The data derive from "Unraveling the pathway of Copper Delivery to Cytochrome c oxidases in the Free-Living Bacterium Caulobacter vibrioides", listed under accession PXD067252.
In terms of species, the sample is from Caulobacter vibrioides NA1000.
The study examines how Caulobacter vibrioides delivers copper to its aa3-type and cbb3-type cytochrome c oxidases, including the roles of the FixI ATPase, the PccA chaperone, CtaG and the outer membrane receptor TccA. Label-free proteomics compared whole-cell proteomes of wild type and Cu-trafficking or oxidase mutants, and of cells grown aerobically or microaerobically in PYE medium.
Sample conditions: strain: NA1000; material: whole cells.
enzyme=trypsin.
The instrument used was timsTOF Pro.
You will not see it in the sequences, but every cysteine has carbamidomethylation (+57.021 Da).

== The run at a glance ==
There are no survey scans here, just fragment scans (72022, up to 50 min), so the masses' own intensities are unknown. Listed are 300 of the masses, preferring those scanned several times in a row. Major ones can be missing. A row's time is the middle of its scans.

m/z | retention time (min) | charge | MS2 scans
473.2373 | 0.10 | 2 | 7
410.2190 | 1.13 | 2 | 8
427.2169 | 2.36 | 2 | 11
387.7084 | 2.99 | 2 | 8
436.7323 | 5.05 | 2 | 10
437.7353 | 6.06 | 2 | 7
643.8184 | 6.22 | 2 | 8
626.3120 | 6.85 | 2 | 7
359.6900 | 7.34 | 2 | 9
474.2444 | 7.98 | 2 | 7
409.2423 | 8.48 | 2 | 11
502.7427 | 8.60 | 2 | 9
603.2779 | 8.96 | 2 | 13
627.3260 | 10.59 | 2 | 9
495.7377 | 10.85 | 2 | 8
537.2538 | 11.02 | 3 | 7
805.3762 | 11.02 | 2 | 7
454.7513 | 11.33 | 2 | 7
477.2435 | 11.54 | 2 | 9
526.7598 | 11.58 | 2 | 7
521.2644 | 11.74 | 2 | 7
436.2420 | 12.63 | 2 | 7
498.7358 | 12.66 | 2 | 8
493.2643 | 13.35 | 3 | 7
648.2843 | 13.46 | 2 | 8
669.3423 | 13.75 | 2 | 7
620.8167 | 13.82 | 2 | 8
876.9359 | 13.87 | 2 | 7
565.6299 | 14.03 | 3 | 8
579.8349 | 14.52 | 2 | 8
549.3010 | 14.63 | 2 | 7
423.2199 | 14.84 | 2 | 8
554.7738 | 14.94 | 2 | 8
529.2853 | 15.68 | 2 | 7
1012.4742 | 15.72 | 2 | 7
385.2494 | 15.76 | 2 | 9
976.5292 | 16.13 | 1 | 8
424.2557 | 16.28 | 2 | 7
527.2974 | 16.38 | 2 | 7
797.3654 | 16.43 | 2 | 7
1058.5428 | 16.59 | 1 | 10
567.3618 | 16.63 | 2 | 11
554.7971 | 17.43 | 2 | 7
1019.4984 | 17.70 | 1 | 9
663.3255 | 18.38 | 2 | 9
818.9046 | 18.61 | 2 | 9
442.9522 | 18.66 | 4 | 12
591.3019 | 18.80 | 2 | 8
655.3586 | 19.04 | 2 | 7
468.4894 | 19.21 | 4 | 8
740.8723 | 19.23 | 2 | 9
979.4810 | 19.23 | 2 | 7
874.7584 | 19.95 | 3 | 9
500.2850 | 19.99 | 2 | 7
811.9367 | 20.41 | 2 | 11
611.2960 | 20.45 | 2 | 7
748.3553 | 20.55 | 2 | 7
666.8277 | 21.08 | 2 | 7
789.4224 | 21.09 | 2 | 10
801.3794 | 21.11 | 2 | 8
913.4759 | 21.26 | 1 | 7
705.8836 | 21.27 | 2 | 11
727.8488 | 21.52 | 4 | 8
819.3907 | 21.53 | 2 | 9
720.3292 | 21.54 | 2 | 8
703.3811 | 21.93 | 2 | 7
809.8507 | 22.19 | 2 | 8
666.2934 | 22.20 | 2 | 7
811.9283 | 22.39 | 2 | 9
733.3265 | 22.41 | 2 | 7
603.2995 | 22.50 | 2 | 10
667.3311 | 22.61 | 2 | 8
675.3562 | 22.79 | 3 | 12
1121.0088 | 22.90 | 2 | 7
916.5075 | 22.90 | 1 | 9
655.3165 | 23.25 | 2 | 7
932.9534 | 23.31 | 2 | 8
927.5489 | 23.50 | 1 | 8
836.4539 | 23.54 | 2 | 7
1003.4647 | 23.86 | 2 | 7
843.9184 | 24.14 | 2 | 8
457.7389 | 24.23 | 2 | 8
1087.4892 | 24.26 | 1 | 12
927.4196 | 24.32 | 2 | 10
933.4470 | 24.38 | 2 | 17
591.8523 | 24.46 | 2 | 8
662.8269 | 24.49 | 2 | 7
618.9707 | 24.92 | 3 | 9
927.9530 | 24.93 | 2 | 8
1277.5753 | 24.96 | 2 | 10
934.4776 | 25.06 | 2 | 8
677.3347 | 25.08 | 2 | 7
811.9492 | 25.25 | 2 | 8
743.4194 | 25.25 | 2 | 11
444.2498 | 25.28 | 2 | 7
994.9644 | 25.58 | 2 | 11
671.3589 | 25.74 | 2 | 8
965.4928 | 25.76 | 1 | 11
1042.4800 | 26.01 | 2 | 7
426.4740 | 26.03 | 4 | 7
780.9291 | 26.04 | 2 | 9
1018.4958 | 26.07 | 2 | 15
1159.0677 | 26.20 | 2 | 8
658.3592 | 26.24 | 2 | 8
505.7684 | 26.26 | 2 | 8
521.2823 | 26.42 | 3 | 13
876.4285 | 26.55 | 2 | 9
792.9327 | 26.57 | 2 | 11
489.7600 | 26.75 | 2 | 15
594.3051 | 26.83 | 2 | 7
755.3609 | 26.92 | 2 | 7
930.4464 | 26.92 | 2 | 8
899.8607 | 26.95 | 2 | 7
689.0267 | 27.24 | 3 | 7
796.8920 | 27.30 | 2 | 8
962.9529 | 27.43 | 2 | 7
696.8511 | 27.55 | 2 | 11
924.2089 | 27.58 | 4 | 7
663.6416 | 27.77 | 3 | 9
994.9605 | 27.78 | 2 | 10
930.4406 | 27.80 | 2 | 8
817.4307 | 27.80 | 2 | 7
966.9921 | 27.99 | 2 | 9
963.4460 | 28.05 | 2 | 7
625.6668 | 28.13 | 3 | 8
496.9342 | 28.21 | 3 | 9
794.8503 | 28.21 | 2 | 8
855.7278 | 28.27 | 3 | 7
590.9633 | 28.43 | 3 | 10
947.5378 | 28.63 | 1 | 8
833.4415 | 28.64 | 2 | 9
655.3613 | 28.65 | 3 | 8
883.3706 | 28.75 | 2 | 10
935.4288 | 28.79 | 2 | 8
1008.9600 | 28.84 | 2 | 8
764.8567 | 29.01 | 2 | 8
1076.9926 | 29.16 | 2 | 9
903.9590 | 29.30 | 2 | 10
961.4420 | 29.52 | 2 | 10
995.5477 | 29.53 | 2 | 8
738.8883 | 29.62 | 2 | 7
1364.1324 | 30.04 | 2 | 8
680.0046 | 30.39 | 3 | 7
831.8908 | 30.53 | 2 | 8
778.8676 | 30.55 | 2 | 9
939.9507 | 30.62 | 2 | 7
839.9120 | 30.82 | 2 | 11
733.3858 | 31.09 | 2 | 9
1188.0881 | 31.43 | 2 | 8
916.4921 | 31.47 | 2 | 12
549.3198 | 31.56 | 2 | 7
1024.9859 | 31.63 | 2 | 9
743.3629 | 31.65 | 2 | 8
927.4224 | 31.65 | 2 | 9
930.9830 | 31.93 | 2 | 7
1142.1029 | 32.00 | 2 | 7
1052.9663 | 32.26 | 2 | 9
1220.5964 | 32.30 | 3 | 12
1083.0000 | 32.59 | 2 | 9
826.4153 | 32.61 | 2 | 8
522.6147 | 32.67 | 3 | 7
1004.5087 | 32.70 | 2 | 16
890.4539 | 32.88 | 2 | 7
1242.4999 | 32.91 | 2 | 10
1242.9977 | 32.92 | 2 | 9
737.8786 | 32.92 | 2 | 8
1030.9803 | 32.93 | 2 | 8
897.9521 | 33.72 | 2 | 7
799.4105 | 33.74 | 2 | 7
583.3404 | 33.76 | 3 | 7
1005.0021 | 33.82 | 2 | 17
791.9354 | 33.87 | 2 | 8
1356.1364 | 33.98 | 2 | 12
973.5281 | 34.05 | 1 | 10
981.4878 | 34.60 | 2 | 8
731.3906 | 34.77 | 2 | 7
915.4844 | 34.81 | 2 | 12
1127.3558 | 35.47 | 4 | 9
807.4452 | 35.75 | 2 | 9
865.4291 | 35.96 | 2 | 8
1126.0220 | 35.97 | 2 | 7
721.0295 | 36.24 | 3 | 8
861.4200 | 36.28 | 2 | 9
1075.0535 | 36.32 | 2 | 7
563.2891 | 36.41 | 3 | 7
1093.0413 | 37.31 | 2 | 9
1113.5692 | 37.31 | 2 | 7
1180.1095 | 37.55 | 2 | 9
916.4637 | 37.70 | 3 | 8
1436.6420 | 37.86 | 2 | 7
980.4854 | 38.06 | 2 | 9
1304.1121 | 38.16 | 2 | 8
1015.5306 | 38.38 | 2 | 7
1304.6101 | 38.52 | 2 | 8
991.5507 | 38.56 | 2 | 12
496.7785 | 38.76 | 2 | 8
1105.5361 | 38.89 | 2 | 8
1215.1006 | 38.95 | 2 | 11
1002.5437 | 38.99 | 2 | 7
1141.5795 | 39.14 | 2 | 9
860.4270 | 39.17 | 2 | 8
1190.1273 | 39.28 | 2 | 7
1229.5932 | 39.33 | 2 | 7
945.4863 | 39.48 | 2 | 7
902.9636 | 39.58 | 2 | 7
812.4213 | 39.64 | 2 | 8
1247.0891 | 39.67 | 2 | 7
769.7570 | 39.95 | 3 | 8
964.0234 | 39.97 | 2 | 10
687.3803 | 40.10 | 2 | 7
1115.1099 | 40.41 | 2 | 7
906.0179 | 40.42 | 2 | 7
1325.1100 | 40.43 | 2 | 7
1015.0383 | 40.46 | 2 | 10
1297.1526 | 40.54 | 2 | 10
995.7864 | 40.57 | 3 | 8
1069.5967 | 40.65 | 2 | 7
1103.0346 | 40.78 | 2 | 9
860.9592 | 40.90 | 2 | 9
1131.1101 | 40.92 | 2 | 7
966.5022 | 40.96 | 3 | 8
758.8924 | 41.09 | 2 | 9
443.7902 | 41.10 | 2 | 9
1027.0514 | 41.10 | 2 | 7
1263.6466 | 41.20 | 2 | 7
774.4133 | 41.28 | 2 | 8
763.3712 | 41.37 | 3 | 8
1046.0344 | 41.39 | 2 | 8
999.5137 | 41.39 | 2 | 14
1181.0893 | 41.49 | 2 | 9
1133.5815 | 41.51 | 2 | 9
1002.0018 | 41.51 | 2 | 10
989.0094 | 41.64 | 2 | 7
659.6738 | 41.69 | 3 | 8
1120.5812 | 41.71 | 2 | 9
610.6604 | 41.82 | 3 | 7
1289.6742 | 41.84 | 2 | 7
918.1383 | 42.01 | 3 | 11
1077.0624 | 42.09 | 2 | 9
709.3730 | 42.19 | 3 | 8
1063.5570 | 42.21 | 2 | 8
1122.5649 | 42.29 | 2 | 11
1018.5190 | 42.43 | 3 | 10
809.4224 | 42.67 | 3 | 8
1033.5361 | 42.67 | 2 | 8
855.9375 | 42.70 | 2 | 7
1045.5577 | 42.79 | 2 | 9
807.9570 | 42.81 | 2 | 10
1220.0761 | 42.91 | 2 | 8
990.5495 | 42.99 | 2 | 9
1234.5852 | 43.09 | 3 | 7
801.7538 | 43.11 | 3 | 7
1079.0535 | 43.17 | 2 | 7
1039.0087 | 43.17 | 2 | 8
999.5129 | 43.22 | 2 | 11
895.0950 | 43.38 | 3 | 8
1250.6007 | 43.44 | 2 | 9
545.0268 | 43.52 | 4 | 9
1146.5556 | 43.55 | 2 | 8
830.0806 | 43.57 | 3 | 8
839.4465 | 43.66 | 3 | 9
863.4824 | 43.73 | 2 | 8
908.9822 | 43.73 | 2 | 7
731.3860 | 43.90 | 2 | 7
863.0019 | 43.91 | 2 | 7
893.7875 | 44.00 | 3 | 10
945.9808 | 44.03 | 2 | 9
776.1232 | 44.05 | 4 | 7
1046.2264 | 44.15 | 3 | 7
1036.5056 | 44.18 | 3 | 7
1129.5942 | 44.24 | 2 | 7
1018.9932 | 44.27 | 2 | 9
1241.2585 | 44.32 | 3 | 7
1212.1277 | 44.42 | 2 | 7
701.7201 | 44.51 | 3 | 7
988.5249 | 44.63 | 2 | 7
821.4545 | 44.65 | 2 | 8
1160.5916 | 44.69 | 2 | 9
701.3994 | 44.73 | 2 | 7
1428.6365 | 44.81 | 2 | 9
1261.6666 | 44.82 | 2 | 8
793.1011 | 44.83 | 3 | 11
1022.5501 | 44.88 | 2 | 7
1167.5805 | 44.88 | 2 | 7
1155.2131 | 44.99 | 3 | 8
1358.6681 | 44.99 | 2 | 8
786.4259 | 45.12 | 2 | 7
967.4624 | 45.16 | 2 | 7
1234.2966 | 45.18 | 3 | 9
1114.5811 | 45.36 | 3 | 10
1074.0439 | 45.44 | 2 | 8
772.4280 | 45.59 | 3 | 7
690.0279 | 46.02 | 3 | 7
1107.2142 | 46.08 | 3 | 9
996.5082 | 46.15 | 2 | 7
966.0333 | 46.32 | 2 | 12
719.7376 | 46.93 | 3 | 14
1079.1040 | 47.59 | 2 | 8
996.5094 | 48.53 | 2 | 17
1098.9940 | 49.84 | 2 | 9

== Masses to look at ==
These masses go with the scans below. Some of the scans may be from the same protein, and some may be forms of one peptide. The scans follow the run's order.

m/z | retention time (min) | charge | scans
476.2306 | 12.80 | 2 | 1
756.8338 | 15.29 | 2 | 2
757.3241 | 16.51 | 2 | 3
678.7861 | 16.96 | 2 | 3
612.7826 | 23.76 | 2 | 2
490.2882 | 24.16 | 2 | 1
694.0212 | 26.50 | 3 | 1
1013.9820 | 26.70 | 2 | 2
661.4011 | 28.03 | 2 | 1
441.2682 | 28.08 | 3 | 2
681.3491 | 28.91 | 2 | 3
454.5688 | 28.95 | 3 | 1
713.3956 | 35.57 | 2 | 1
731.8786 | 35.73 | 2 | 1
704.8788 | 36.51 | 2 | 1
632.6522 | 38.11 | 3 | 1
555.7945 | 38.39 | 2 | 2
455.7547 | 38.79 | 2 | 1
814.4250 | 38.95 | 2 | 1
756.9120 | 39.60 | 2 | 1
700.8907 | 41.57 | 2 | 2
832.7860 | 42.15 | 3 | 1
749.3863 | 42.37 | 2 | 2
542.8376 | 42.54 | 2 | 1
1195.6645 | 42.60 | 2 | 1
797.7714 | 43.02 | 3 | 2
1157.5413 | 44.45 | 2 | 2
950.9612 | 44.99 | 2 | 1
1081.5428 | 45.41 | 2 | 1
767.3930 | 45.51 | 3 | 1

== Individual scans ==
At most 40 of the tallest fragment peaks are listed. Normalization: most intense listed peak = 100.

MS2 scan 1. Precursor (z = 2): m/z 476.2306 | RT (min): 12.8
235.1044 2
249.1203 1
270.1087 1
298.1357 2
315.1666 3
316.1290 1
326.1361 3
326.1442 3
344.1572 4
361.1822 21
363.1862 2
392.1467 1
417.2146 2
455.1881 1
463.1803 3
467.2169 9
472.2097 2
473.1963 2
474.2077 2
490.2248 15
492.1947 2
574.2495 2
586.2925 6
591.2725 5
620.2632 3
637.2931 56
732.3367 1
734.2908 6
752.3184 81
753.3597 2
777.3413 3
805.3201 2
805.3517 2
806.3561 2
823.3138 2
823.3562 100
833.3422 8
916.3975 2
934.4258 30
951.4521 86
Marked peaks:
y3 +GER 361.1822
y4 +E 490.2248
y5 +F 637.2931
y6 +D 752.3184
y7 +A 823.3562
b3 +KAD 315.1666
b5 +FE 591.2725
b7 +GE 777.3413
y3-17 344.1572
y4-18 472.2097
y4-17 473.1963
y5-17 620.2632
y7-18 805.3517
b3-17 298.1357
b5-17 574.2495
precursor 951.4521
int. DFE 392.1467
int. ADFE 463.1803
Candidate: KADFEGER 99%

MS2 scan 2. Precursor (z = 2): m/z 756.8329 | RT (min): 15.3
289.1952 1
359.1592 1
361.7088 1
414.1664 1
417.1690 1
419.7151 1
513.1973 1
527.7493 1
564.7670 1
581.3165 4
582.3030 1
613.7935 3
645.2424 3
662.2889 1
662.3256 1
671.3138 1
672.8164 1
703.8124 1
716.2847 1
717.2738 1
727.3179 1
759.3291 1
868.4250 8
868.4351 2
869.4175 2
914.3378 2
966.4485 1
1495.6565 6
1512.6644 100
Marked peaks:
y4 581.3165
y7 +ATD 868.4250
y9^2 +AD 527.7493
y11^2 +TA 613.7935
y12^2 +D 671.3138
b7 645.2424
b8 +A 716.2847
y12-18^2 662.2889
b6-17 513.1973
b10-18 914.3378
precursor 1512.6644
Candidate: NGDTAADATDSYRR 90%

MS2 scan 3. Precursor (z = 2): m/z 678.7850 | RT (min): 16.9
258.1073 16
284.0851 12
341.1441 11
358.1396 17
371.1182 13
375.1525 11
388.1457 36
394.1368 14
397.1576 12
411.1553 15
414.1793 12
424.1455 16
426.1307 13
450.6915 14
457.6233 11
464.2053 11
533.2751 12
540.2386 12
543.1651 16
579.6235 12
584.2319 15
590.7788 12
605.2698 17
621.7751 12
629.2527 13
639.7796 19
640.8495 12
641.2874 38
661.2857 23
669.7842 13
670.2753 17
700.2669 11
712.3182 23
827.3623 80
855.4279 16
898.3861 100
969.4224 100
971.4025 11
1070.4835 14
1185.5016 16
Marked peaks:
y4 540.2386
y5 +T 641.2874
y6 +A 712.3182
y7 +D 827.3623
y7^2 414.1793
y8 +A 898.3861
y9 +A 969.4224
y10 +T 1070.4835
y11 +D 1185.5016
y12^2 +G 621.7751
b4 388.1457
b4-17 371.1182
precursor-18^2 669.7842
precursor-17^2 670.2753
int. AAD 258.1073
int. ATDS 375.1525
Candidate: NGDTAADATDSYR 99%

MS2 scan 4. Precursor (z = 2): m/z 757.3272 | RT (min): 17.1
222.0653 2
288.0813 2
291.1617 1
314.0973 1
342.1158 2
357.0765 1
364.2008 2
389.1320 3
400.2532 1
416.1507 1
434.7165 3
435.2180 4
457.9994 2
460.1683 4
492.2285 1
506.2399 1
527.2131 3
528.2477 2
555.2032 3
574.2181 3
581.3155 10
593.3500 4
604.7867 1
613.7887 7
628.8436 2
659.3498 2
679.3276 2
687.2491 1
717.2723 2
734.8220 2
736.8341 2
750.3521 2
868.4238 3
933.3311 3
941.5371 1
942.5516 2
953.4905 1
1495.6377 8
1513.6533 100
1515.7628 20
Relative to scan 2, this peptide measures about 0.99 Da heavier. The peaks in common include that scan's y4, y7 and y11^2. Moved by the same mass: scan 2's b8 to 717.2723.
Marked peaks:
y4 581.3155
y7 +ATD 868.4238
y7^2 434.7165
y8^2 +D 492.2285
y11^2 +TAA 613.7887
b3 +N[+0.9840]GD 288.0813
b4 +T 389.1320
b5 +A 460.1683
b8 +ADA 717.2723
b10 +TD 933.3311
y11-18^2 604.7867
precursor 1513.6533
Candidate: N[+0.9840]GDTAADATDSYRR 95%

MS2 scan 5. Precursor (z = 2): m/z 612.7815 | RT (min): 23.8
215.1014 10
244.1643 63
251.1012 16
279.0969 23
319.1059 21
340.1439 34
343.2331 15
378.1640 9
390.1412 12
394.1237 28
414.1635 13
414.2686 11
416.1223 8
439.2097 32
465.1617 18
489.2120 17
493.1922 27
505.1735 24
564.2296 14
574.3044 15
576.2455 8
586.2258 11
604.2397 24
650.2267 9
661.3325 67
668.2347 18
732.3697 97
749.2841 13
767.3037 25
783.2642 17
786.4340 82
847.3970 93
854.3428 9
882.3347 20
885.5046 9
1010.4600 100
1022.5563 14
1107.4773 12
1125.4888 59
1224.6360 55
Marked peaks:
y2 +PK 244.1643
y3 +V 343.2331
y4 +A 414.2686
y5 +C 574.3044
y6 +S 661.3325
y7 +A 732.3697
y8 +D 847.3970
y9 +Y 1010.4600
y10 +D 1125.4888
b2 +VD 215.1014
b3 +Y 378.1640
b4 +D 493.1922
b5 +A 564.2296
b8 +SCA 882.3347
y10-18 1107.4773
int. DY-28 251.1012
int. DY 279.0969
int. ASC 319.1059
int. ASCA 390.1412
int. DYD 394.1237
int. DYDA 465.1617
Candidate: VDYDASCAVPK 99%
Looks chimeric with: MAHVPEGGSLVK, charge 2, m/z 612.82; its peaks: b3 340.1439, b4 439.2097, y8 786.4340, y9 885.5046, y10 1022.5563

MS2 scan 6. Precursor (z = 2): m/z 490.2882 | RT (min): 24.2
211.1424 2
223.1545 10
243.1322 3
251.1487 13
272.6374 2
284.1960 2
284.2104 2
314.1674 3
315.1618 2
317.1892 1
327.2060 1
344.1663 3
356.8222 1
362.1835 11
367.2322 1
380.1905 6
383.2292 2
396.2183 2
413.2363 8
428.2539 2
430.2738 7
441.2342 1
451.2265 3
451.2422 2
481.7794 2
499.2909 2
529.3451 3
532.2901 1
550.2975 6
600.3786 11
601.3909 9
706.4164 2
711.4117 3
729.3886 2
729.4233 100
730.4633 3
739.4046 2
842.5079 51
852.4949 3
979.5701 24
Marked peaks:
y3 +AAR 317.1892
y4 +L 430.2738
y5 +V 529.3451
y6 +A 600.3786
y7 +E 729.4233
y8 +L 842.5079
b2 +HL 251.1487
b3 +E 380.1905
b4 +A 451.2265
b5 +V 550.2975
y7-18 711.4117
y8-17^2 413.2363
b3-18 362.1835
b5-18 532.2901
a2 223.1545
precursor-17^2 481.7794
int. LE 243.1322
int. AVL 284.1960
int. LEA 314.1674
Candidate: HLEAVLAAR 99%

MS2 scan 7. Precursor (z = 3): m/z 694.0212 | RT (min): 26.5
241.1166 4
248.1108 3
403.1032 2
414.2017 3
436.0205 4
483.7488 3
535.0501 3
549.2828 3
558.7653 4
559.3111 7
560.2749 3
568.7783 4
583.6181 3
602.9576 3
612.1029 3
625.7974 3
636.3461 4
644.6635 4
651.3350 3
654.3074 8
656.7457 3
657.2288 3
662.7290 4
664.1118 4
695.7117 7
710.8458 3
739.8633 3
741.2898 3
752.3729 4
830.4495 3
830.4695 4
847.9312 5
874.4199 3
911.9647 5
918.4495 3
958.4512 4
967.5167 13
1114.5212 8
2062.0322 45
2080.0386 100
Marked peaks:
y5 559.3111
y8 +GIT 830.4695
y9 +H 967.5167
y15^2 847.9312
y16^2 +Q 911.9647
b10^2 625.7974
b11^2 +G 654.3074
b12^2 +I 710.8458
b15^2 +TPE 874.4199
b2-17 241.1166
b8-18^2 483.7488
b13-18^2 752.3729
b17-18^2 958.4512
precursor 2080.0386
Candidate: EKQHAYNLEHGITPESVK 90%

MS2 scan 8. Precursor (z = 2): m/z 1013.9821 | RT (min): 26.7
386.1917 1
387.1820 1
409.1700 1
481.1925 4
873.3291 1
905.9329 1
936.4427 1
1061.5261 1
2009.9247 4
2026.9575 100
Marked peaks:
y9 1061.5261
y15^2 905.9329
b4 481.1925
precursor 2026.9575
Candidate: TDTYIEKDSSINEQIDR 60% or anything else 40%

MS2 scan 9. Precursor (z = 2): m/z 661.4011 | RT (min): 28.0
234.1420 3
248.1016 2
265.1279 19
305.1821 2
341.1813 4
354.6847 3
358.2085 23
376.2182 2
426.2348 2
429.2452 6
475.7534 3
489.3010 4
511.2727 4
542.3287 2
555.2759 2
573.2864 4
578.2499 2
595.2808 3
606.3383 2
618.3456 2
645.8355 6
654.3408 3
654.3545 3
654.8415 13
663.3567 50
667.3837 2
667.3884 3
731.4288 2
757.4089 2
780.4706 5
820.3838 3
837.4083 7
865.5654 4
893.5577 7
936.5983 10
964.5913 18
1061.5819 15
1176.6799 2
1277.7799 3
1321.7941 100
Marked peaks:
y3 +PNK 358.2085
y4 +A 429.2452
y5 +L 542.3287
b6 667.3884
b7 +I 780.4706
b8 +L 893.5577
b9 +A 964.5913
y3-17 341.1813
a8 865.5654
a9 936.5983
precursor 1321.7941
Candidate: TQRPALILAPNK 90%

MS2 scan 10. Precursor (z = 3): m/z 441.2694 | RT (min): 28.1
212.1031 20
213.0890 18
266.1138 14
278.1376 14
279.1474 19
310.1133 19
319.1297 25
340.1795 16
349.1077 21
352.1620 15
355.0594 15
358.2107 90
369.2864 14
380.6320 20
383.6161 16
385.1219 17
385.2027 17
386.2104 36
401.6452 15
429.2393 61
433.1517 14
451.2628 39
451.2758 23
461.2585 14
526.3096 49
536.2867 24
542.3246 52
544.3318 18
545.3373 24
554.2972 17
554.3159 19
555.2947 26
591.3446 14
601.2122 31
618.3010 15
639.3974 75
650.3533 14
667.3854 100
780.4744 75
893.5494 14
Same neutral mass as scan 9, at another charge and at about the same time. Recurring here: scan 9's b6, b7, b8, y3, y4 and y5.
Marked peaks:
y3 +PNK 358.2107
y4 +A 429.2393
y5 +L 542.3246
b3 +TQR 386.2104
b5 +PA 554.2972
b6 +L 667.3854
b7 +I 780.4744
b8 +L 893.5494
b2-18 212.1031
b2-17 213.0890
b5-18 536.2867
b6-17 650.3533
Candidate: TQRPALILAPNK 99%

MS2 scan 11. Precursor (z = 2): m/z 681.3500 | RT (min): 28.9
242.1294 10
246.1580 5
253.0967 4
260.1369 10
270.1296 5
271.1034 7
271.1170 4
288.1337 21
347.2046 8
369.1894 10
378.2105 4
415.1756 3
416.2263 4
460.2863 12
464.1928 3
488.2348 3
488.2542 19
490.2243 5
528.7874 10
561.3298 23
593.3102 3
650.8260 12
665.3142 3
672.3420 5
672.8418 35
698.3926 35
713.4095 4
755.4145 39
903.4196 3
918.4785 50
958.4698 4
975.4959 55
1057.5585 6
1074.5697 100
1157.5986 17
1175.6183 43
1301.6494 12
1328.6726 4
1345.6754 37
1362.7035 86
Marked peaks:
y2 +AR 246.1580
y3 +T 347.2046
y4 +L 460.2863
y5 +T 561.3298
y6 +H 698.3926
y7 +G 755.4145
y7^2 378.2105
y8 +Y 918.4785
y9 +G 975.4959
y9^2 488.2542
y10 +V 1074.5697
y11 +T 1175.6183
b2 +WT 288.1337
y9-17 958.4698
y10-18^2 528.7874
y11-18 1157.5986
b3-18 369.1894
a2 260.1369
precursor-18^2 672.3420
precursor-17^2 672.8418
Candidate: WTVGYGHTLTAR 99%

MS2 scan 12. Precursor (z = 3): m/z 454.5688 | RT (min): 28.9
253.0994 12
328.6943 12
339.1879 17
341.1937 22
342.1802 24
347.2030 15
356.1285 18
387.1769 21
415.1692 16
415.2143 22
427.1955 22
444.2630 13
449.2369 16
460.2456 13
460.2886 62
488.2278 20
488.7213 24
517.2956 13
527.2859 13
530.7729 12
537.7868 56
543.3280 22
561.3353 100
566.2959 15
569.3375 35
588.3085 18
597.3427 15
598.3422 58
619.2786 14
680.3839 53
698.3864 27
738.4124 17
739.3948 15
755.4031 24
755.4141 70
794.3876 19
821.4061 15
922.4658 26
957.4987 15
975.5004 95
The same neutral mass as scan 11, in a different charge state and at about the same time. Shared peaks include scan 11's y3, y4, y5, y6, y7 and y9.
Marked peaks:
y3 +TAR 347.2030
y4 +L 460.2886
y5 +T 561.3353
y6 +H 698.3864
y7 +G 755.4141
y9 +GY 975.5004
y10^2 +V 537.7868
y11^2 +T 588.3085
y5-18 543.3280
y6-18 680.3839
y9-18 957.4987
int. GYGH 415.1692
Candidate: WTVGYGHTLTAR 99%

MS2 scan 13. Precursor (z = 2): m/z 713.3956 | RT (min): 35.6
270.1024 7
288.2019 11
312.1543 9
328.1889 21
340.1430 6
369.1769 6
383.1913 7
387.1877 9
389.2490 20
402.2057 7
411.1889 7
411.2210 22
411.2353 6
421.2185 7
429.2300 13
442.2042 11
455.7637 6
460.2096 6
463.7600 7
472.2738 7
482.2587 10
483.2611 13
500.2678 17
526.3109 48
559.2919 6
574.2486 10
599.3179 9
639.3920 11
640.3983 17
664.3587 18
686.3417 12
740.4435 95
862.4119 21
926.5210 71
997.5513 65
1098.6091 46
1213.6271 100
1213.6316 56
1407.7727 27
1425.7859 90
Marked peaks:
y2 +LR 288.2019
y3 +T 389.2490
y4 +H 526.3109
y5 +I 639.3920
y6 +T 740.4435
y7 +W 926.5210
y7^2 463.7600
y8 +A 997.5513
y9 +T 1098.6091
y10 +D 1213.6316
b3 +VID 328.1889
b4 +T 429.2300
b5 +A 500.2678
b6 +W 686.3417
b4-18 411.2210
b5-18 482.2587
a5 472.2738
precursor 1425.7859
Candidate: VIDTAWTIHTLR 99%

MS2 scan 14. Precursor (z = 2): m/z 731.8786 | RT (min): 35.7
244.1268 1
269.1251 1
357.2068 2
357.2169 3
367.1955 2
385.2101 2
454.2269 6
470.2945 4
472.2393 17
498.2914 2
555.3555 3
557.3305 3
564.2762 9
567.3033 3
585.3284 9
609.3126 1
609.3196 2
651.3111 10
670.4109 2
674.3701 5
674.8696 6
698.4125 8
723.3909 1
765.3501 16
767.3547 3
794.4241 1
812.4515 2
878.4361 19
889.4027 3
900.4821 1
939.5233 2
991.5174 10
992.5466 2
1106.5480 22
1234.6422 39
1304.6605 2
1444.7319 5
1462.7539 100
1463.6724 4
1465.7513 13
Marked peaks:
y4 564.2762
y5 +S 651.3111
y6 +N 765.3501
y7 +L 878.4361
y8 +I 991.5174
y9 +D 1106.5480
y10 +K 1234.6422
y11^2 +I 674.3701
b3 +DIK 357.2169
b4 +D 472.2393
b5 +I 585.3284
b6 +L 698.4125
b7 +N 812.4515
y10-17^2 609.3126
b4-18 454.2269
b5-18 567.3033
a5 557.3305
a6 670.4109
precursor 1462.7539
int. IKDI 470.2945
y11^2+i 674.8696
Candidate: DIKDILNSPYER 99%

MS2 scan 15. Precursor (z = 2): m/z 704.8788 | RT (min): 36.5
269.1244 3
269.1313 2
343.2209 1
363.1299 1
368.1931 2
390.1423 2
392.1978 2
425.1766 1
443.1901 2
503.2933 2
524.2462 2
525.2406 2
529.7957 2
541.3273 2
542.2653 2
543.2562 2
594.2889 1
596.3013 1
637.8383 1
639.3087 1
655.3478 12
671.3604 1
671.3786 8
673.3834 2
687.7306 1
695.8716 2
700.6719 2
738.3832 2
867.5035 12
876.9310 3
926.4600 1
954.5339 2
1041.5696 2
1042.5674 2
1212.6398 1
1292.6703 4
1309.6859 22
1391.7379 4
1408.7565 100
Marked peaks:
y5 503.2933
y7 +PA 671.3786
y9 +PV 867.5035
y10 +S 954.5339
y11 +S 1041.5696
y13 +GN 1212.6398
y14 +P 1309.6859
y14^2 655.3478
b4 368.1931
b7 +SSP 639.3087
b8 +V 738.3832
y14-17 1292.6703
b6-18 524.2462
precursor-18^2 695.8716
precursor 1408.7565
int. PGN 269.1244
int. PGNSS 443.1901
y11+i 1042.5674
Candidate: VPGNSSPVPALSAGR 99%

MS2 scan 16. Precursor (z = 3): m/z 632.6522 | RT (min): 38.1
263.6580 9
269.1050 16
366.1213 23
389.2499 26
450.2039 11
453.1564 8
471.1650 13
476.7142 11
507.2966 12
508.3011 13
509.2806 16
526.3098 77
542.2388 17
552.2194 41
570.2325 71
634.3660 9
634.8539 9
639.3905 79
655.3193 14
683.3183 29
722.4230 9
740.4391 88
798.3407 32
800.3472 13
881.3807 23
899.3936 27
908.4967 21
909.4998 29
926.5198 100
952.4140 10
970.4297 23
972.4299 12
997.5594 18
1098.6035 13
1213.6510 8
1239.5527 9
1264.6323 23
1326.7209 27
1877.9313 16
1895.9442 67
Relative to scan 13, this peptide measures about 470.16 Da heavier. Shared peaks include that scan's y3, y4, y5, y6, y7, y8 and y9. Shifted by that mass: scan 13's b3 to 798.3407 (b7 here), b4 to 899.3936 (b8 here), b5 to 970.4297 (b9 here).
Marked peaks:
y3 +TLR 389.2499
y4 +H 526.3098
y4^2 263.6580
y5 +I 639.3905
y6 +T 740.4391
y7 +W 926.5198
y8 +A 997.5594
y9 +T 1098.6035
y11 +ID 1326.7209
b2 +HM 269.1050
b4 +DS 471.1650
b5 +V 570.2325
b6 +I 683.3183
b7 +D 798.3407
b8 +T 899.3936
b8^2 450.2039
b9 +A 970.4297
y4-18 508.3011
y4-17 509.2806
y6-18 722.4230
y7-17 909.4998
b3-18 366.1213
b4-18 453.1564
b5-18 552.2194
b8-18 881.3807
b9-18 952.4140
b9-18^2 476.7142
b11-18 1239.5527
a5 542.2388
a6 655.3193
precursor 1895.9442
Candidate: HMDSVIDTAWTIHTLR 99%

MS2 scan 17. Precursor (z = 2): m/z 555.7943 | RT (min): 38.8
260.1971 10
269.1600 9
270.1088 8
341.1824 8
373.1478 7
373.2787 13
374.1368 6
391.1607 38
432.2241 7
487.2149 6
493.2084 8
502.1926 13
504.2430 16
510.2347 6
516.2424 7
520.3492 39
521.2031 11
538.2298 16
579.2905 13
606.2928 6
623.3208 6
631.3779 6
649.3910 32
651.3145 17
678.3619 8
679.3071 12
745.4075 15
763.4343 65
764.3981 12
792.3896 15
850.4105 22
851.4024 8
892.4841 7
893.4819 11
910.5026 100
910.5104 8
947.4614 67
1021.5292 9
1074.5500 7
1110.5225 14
Marked peaks:
y2 +LK 260.1971
y3 +L 373.2787
y4 +F 520.3492
y5 +E 649.3910
y6 +N 763.4343
y7 +F 910.5026
y5-18 631.3779
y7-18 892.4841
y7-17 893.4819
y8-18 1021.5292
int. EFN-18 373.1478
int. EFN 391.1607
int. NEFL 504.2430
int. FNEF 538.2298
Candidate: AEFNEFLLK 99%

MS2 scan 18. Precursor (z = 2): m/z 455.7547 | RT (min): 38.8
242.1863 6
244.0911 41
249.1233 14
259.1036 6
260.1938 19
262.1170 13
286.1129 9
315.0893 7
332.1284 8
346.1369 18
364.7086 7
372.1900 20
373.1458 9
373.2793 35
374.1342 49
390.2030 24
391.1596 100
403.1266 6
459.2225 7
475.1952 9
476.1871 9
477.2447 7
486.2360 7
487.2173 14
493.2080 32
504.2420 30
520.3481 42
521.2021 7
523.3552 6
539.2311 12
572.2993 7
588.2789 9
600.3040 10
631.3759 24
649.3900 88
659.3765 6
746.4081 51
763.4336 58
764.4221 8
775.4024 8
Relative to scan 17, the neutral mass is about 200.08 Da lighter. Shared peaks include scan 17's y2, y3, y4, y5 and y6.
Marked peaks:
y2 +LK 260.1938
y3 +L 373.2793
y4 +F 520.3481
y5 +E 649.3900
y6 +N 763.4336
b2 +FN 262.1170
b3 +E 391.1596
y2-18 242.1863
y5-18 631.3759
y6-17 746.4081
b3-18 373.1458
b3-17 374.1342
b4-17 521.2021
int. NE 244.0911
int. EFL-18 372.1900
int. EFL 390.2030
int. NEFL 504.2420
Candidate: FNEFLLK 99%

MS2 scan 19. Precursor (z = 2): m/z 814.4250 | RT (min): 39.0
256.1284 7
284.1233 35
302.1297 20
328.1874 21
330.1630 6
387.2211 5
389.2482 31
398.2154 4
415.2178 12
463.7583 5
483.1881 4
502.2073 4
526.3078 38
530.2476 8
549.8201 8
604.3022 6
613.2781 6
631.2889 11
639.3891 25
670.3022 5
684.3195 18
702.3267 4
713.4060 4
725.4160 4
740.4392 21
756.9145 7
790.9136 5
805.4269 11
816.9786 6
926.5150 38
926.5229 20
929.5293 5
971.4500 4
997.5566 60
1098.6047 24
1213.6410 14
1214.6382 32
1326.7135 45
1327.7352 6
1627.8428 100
Compared with scan 13, this peptide measures about 202.06 Da heavier. The peaks in common include scan 13's y4, y5, y6, y7, y7^2, y8, y9 and y10. Shifted by that mass: scan 13's b3 to 530.2476 (b5 here), b4 to 631.2889 (b6 here), b5 to 702.3267 (b7 here).
Marked peaks:
y3 +TLR 389.2482
y4 +H 526.3078
y5 +I 639.3891
y6 +T 740.4392
y7 +W 926.5229
y7^2 463.7583
y8 +A 997.5566
y9 +T 1098.6047
y10 +D 1213.6410
y11 +I 1326.7135
y12^2 +V 713.4060
y13^2 +S 756.9145
b3 +DSV 302.1297
b4 +I 415.2178
b5 +D 530.2476
b6 +T 631.2889
b7 +A 702.3267
b3-18 284.1233
b6-18 613.2781
b7-18 684.3195
b9-18 971.4500
a4 387.2211
precursor-18^2 805.4269
precursor 1627.8428
int. VID 328.1874
int. IDT 330.1630
Candidate: DSVIDTAWTIHTLR 99%

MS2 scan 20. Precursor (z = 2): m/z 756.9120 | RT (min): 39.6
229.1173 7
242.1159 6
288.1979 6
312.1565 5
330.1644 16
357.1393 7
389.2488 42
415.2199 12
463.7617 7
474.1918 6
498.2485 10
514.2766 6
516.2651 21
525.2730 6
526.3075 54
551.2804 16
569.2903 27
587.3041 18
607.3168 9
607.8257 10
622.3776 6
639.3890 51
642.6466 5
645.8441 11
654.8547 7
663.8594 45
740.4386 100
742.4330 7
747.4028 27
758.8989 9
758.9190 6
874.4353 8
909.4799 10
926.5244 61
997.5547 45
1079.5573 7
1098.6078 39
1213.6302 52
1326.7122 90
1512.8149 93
Against scan 13, the neutral mass is about 87.03 Da heavier. The peaks in common include scan 13's y4, y5, y6, y7, y7^2, y8, y9 and y10. Shifted by that mass: that scan's b3 to 415.2199 (b4 here), b4 to 516.2651 (b5 here), b5 to 587.3041 (b6 here).
Marked peaks:
y2 +LR 288.1979
y3 +T 389.2488
y4 +H 526.3075
y5 +I 639.3890
y6 +T 740.4386
y7 +W 926.5244
y7^2 463.7617
y8 +A 997.5547
y9 +T 1098.6078
y10 +D 1213.6302
y10^2 607.3168
y11 +I 1326.7122
y11^2 663.8594
b4 415.2199
b5 +T 516.2651
b6 +A 587.3041
b8 +WT 874.4353
y11-18^2 654.8547
b5-18 498.2485
b6-18 569.2903
precursor 1512.8149
int. ID 229.1173
int. IDT-18 312.1565
int. IDT 330.1644
Candidate: SVIDTAWTIHTLR 99%

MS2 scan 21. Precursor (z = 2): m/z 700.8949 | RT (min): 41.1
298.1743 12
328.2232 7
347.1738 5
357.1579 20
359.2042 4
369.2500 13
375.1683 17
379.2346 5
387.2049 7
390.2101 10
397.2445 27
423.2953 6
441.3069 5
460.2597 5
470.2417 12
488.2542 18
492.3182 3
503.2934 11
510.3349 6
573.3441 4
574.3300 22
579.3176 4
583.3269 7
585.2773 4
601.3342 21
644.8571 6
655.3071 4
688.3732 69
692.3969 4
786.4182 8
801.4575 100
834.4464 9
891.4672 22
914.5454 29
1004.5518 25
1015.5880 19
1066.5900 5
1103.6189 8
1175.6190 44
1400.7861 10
Marked peaks:
y7 834.4464
y8 +G 891.4672
y9 +L 1004.5518
y10 +V 1103.6189
b3 +SPL 298.1743
b4 +V 397.2445
b4-18 379.2346
b5-18 492.3182
a4 369.2500
precursor 1400.7861
Candidate: SPLVLGLNGEFVR 90%
Looks chimeric with: ILCTLINALQSR, charge 2, m/z 701.40; its peaks: b3 387.2049, y3 390.2101, b4 488.2542, y4 503.2934, y5 574.3300, b5 601.3342, y6 688.3732, y7 801.4575, y8 914.5454, y9 1015.5880, y10 1175.6190

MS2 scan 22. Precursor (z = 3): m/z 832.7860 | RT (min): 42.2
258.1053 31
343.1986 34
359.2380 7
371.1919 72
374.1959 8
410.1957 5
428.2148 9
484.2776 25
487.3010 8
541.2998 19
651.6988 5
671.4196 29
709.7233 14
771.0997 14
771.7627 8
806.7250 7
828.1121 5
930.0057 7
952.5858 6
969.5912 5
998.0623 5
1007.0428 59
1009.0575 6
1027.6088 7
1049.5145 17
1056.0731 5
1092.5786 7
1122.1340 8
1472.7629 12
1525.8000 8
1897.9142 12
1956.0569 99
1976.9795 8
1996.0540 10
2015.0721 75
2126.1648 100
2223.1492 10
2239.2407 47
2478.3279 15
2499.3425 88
Marked peaks:
y3 +ALR 359.2380
y4 +Q 487.3010
y6 +AI 671.4196
y9 +QGL 969.5912
y17^2 930.0057
y18 +P 1956.0569
y19^2 +G 1007.0428
y20 +L 2126.1648
y21 +L 2239.2407
b3 +DAA 258.1053
b4 +L 371.1919
b5 +L 484.2776
b6 +G 541.2998
y19-17 1996.0540
a4 343.1986
Candidate: DAALLGPVTHHMNLGQGLAIQALR 90%

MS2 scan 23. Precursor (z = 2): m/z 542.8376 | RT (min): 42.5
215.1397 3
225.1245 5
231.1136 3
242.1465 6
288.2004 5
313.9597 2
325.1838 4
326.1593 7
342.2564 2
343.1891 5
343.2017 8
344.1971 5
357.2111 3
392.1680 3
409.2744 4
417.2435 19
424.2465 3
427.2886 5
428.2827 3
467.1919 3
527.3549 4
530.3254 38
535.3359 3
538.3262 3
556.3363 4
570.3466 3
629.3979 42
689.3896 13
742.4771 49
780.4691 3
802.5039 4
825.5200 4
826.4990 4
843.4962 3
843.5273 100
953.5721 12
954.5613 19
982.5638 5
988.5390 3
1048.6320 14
Marked peaks:
y2 +LR 288.2004
y3 +E 417.2435
y4 +I 530.3254
y5 +V 629.3979
y6 +L 742.4771
y7 +T 843.5273
b2 +LQ 242.1465
b3 +T 343.2017
y7-18 825.5200
y7-17 826.4990
y8-18 953.5721
y8-17 954.5613
b2-17 225.1245
b3-18 325.1838
b5-17 538.3262
int. TL 215.1397
int. TLVI 427.2886
Candidate: LQTLVIELR 99%

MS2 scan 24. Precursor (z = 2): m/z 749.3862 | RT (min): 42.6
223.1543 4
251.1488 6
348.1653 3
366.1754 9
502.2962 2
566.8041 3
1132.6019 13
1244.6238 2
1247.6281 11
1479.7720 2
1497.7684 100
Marked peaks:
y4 502.2962
y10 1132.6019
y10^2 566.8041
y11 +D 1247.6281
b2 +HI 251.1488
b3 +D 366.1754
b3-18 348.1653
a2 223.1543
precursor 1497.7684
Candidate: HIDPSGLFEVLDR 90%

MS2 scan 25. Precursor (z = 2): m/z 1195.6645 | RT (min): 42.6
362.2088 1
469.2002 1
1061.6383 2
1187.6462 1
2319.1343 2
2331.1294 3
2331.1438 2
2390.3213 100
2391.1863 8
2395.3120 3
Marked peaks:
y10 1061.6383
b3 +TLF 362.2088
precursor 2390.3213
Candidate: TLFLTPANGEWVPAPSPVLRPK 60% or anything else 40%

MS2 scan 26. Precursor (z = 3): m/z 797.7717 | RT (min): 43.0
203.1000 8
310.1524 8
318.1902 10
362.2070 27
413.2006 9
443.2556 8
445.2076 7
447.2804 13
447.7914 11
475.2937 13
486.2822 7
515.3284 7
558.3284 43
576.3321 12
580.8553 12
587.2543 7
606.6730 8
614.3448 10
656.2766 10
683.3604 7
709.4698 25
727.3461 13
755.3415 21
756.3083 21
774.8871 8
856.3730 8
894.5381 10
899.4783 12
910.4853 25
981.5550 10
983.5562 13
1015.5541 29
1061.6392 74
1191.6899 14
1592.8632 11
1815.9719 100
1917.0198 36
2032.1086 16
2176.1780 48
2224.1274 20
Marked peaks:
y6 709.4698
y8^2 +PS 447.2804
y10 +PA 1061.6392
y11^2 +V 580.8553
y17 1815.9719
y18 +T 1917.0198
y19^2 +L 1015.5541
b3 +TLF 362.2070
b4 +L 475.2937
b5 +T 576.3321
y17-18^2 899.4783
b5-18 558.3284
Candidate: TLFLTPAN[+0.9840]GEWVPAPSPVLRPK 80% or anything else 20%

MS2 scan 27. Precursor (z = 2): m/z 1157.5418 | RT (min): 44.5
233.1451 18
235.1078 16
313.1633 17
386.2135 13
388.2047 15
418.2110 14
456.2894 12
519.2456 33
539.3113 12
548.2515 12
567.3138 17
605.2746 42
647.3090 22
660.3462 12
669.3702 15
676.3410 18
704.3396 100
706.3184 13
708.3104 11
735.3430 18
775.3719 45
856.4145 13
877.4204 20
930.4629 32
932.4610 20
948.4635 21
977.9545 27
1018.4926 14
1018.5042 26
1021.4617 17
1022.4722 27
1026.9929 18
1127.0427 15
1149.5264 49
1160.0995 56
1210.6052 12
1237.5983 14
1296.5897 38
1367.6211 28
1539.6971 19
Marked peaks:
y4 418.2110
y5 +T 519.2456
y6 +Q 647.3090
y10 1021.4617
y11 +Q 1149.5264
y12 +F 1296.5897
y13 +A 1367.6211
y15 +TA 1539.6971
b4 548.2515
b5 +G 605.2746
b6 +V 704.3396
b7 +A 775.3719
b10 +TAA 1018.5042
a2 235.1078
Candidate: DFVWGVATAAFQTEGSQTADGR 99%

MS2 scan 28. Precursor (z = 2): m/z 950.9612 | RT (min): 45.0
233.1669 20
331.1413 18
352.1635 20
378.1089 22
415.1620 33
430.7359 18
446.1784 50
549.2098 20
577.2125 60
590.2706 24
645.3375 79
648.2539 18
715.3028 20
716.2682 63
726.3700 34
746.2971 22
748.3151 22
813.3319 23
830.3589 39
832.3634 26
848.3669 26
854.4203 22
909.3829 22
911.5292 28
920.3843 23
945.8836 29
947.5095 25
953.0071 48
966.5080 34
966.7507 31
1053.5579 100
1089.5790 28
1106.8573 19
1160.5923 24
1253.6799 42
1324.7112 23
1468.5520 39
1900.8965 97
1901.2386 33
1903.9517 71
Marked peaks:
y9 1053.5579
y11 +SI 1253.6799
y12 +A 1324.7112
b3 +MAQ 331.1413
b4 +D 446.1784
b5 +M 577.2125
b6 +A 648.2539
b8 +SI 848.3669
b8-18 830.3589
Candidate: MAQDMASIPVEALSFYK 90%

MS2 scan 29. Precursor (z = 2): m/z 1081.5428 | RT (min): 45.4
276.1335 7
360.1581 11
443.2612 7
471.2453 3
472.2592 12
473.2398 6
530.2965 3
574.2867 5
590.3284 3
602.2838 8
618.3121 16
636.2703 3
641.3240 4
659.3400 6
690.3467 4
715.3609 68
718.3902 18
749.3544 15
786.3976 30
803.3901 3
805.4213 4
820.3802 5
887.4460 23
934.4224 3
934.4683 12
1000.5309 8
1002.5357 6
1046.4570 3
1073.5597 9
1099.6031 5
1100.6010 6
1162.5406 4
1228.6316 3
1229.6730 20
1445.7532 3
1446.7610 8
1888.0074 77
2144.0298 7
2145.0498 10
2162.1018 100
Marked peaks:
y6 618.3121
y7 +P 715.3609
y8 +A 786.3976
y9 +T 887.4460
y10 +L 1000.5309
y11 +V 1099.6031
y12 +E 1228.6316
b3 +LMD 360.1581
b4 +L 473.2398
b5 +E 602.2838
b6 +F 749.3544
b7 +A 820.3802
b8 +N 934.4224
b10 +EV 1162.5406
b9-17 1046.4570
a5 574.2867
y11+i 1100.6010
Candidate: LMDLEFANEVLTAPGEAVDK 99%
Looks chimeric with: FQPVFVSEPTVEDTVSILR, charge 2, m/z 1082.07; its peaks: b2 276.1335, b6 718.3902, b7 805.4213, b8 934.4683, y11 1229.6730, y13 1445.7532, y17 1888.0074

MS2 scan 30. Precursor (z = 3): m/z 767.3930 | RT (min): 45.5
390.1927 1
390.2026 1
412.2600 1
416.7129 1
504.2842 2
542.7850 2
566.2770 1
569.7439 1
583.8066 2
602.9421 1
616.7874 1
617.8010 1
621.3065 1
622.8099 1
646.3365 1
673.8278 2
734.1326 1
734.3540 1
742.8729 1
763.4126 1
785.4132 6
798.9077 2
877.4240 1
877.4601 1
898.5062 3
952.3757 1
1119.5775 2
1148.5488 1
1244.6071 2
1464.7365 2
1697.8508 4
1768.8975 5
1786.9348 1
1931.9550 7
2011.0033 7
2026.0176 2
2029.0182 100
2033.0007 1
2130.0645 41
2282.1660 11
Marked peaks:
y3 +QDK 390.2026
y7 785.4132
y8 +L 898.5062
y13^2 798.9077
y14 +T 1697.8508
y15 +A 1768.8975
y16 +Y 1931.9550
y17 +P 2029.0182
y18 +T 2130.0645
y17-18 2011.0033
Candidate: GITPYATLFHWDLPQGLQDK 90%

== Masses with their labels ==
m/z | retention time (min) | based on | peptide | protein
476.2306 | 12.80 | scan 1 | KADFEGER | spmX
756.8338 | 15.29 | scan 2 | NGDTAADATDSYRR | Beta-glucosidase (A0A0H3C9V1)
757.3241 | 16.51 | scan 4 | N[+0.9840]GDTAADATDSYRR | Beta-glucosidase (A0A0H3C9V1)
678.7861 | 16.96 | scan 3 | NGDTAADATDSYR | Beta-glucosidase (A0A0H3C9V1)
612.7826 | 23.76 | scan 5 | VDYDASCAVPK | spmX
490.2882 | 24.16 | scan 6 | HLEAVLAAR | Beta-glucosidase (A0A0H3C9V1)
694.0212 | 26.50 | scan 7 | EKQHAYNLEHGITPESVK | uvrB
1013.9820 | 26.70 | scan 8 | TDTYIEKDSSINEQIDR (uncertain) | uvrB, if the peptide is right
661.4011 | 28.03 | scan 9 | TQRPALILAPNK | uvrB
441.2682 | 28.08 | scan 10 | TQRPALILAPNK | uvrB
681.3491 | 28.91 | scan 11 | WTVGYGHTLTAR | spmX
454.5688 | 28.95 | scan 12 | WTVGYGHTLTAR | spmX
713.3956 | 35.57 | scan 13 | VIDTAWTIHTLR | DUF2170 domain-containing protein (A0A0H3C934)
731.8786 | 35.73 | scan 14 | DIKDILNSPYER | uvrB
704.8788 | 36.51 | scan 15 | VPGNSSPVPALSAGR | nuoB
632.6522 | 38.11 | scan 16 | HMDSVIDTAWTIHTLR | DUF2170 domain-containing protein (A0A0H3C934)
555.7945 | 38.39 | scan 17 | AEFNEFLLK | DUF2170 domain-containing protein (A0A0H3C934)
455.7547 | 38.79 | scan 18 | FNEFLLK | DUF2170 domain-containing protein (A0A0H3C934)
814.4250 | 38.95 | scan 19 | DSVIDTAWTIHTLR | DUF2170 domain-containing protein (A0A0H3C934)
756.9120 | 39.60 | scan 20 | SVIDTAWTIHTLR | DUF2170 domain-containing protein (A0A0H3C934)
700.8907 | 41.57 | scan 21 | SPLVLGLNGEFVR | CAAX amino terminal protease family (A0A0H3CB38)
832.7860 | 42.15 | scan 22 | DAALLGPVTHHMNLGQGLAIQALR | Beta-glucosidase (A0A0H3C9V1)
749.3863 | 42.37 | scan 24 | HIDPSGLFEVLDR | Beta-glucosidase (A0A0H3C9V1)
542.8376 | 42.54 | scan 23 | LQTLVIELR | DUF2170 domain-containing protein (A0A0H3C934)
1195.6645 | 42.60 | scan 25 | TLFLTPANGEWVPAPSPVLRPK (uncertain) | spmX, if the peptide is right
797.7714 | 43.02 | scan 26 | TLFLTPAN[+0.9840]GEWVPAPSPVLRPK (uncertain) | spmX, if the peptide is right
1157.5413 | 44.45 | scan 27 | DFVWGVATAAFQTEGSQTADGR | Beta-glucosidase (A0A0H3C9V1)
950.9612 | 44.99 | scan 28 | MAQDMASIPVEALSFYK | Enoyl-CoA hydratase/isomerase family (A0A0H3C7F5)
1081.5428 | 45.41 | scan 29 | LMDLEFANEVLTAPGEAVDK | uvrB
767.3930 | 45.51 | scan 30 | GITPYATLFHWDLPQGLQDK | Beta-glucosidase (A0A0H3C9V1)

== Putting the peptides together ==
- Scans 1, 5, 11 and 12: 3 peptides of Lysozyme (spmX, A0A0H3C9Y4). These scans cover residues 33-44, 123-130 and 167-177 of its 431 residues. Scans 25 and 26 may belong here too.
- Scans 2, 3, 4, 6, 22, 24, 27 and 30: 7 peptides of Beta-glucosidase (CCNA_02220, A0A0H3C9V1). These scans cover residues 44-65, 82-95, 147-166, 221-244, 360-372 and 412-420 of its 482 residues.
- Scans 7, 9, 10, 14 and 29: 4 peptides of UvrABC system protein B (uvrB, A0A0H3CCA9). These scans cover residues 98-109, 619-636, 638-649 and 707-726 of its 749 residues. Scan 8 may belong here too.
- Scans 13, 16, 17, 18, 19, 20 and 23: 7 peptides of DUF2170 domain-containing protein (CCNA_02448, A0A0H3C934). These scans cover residues 71-86, 149-157 and 190-198 of its 223 residues.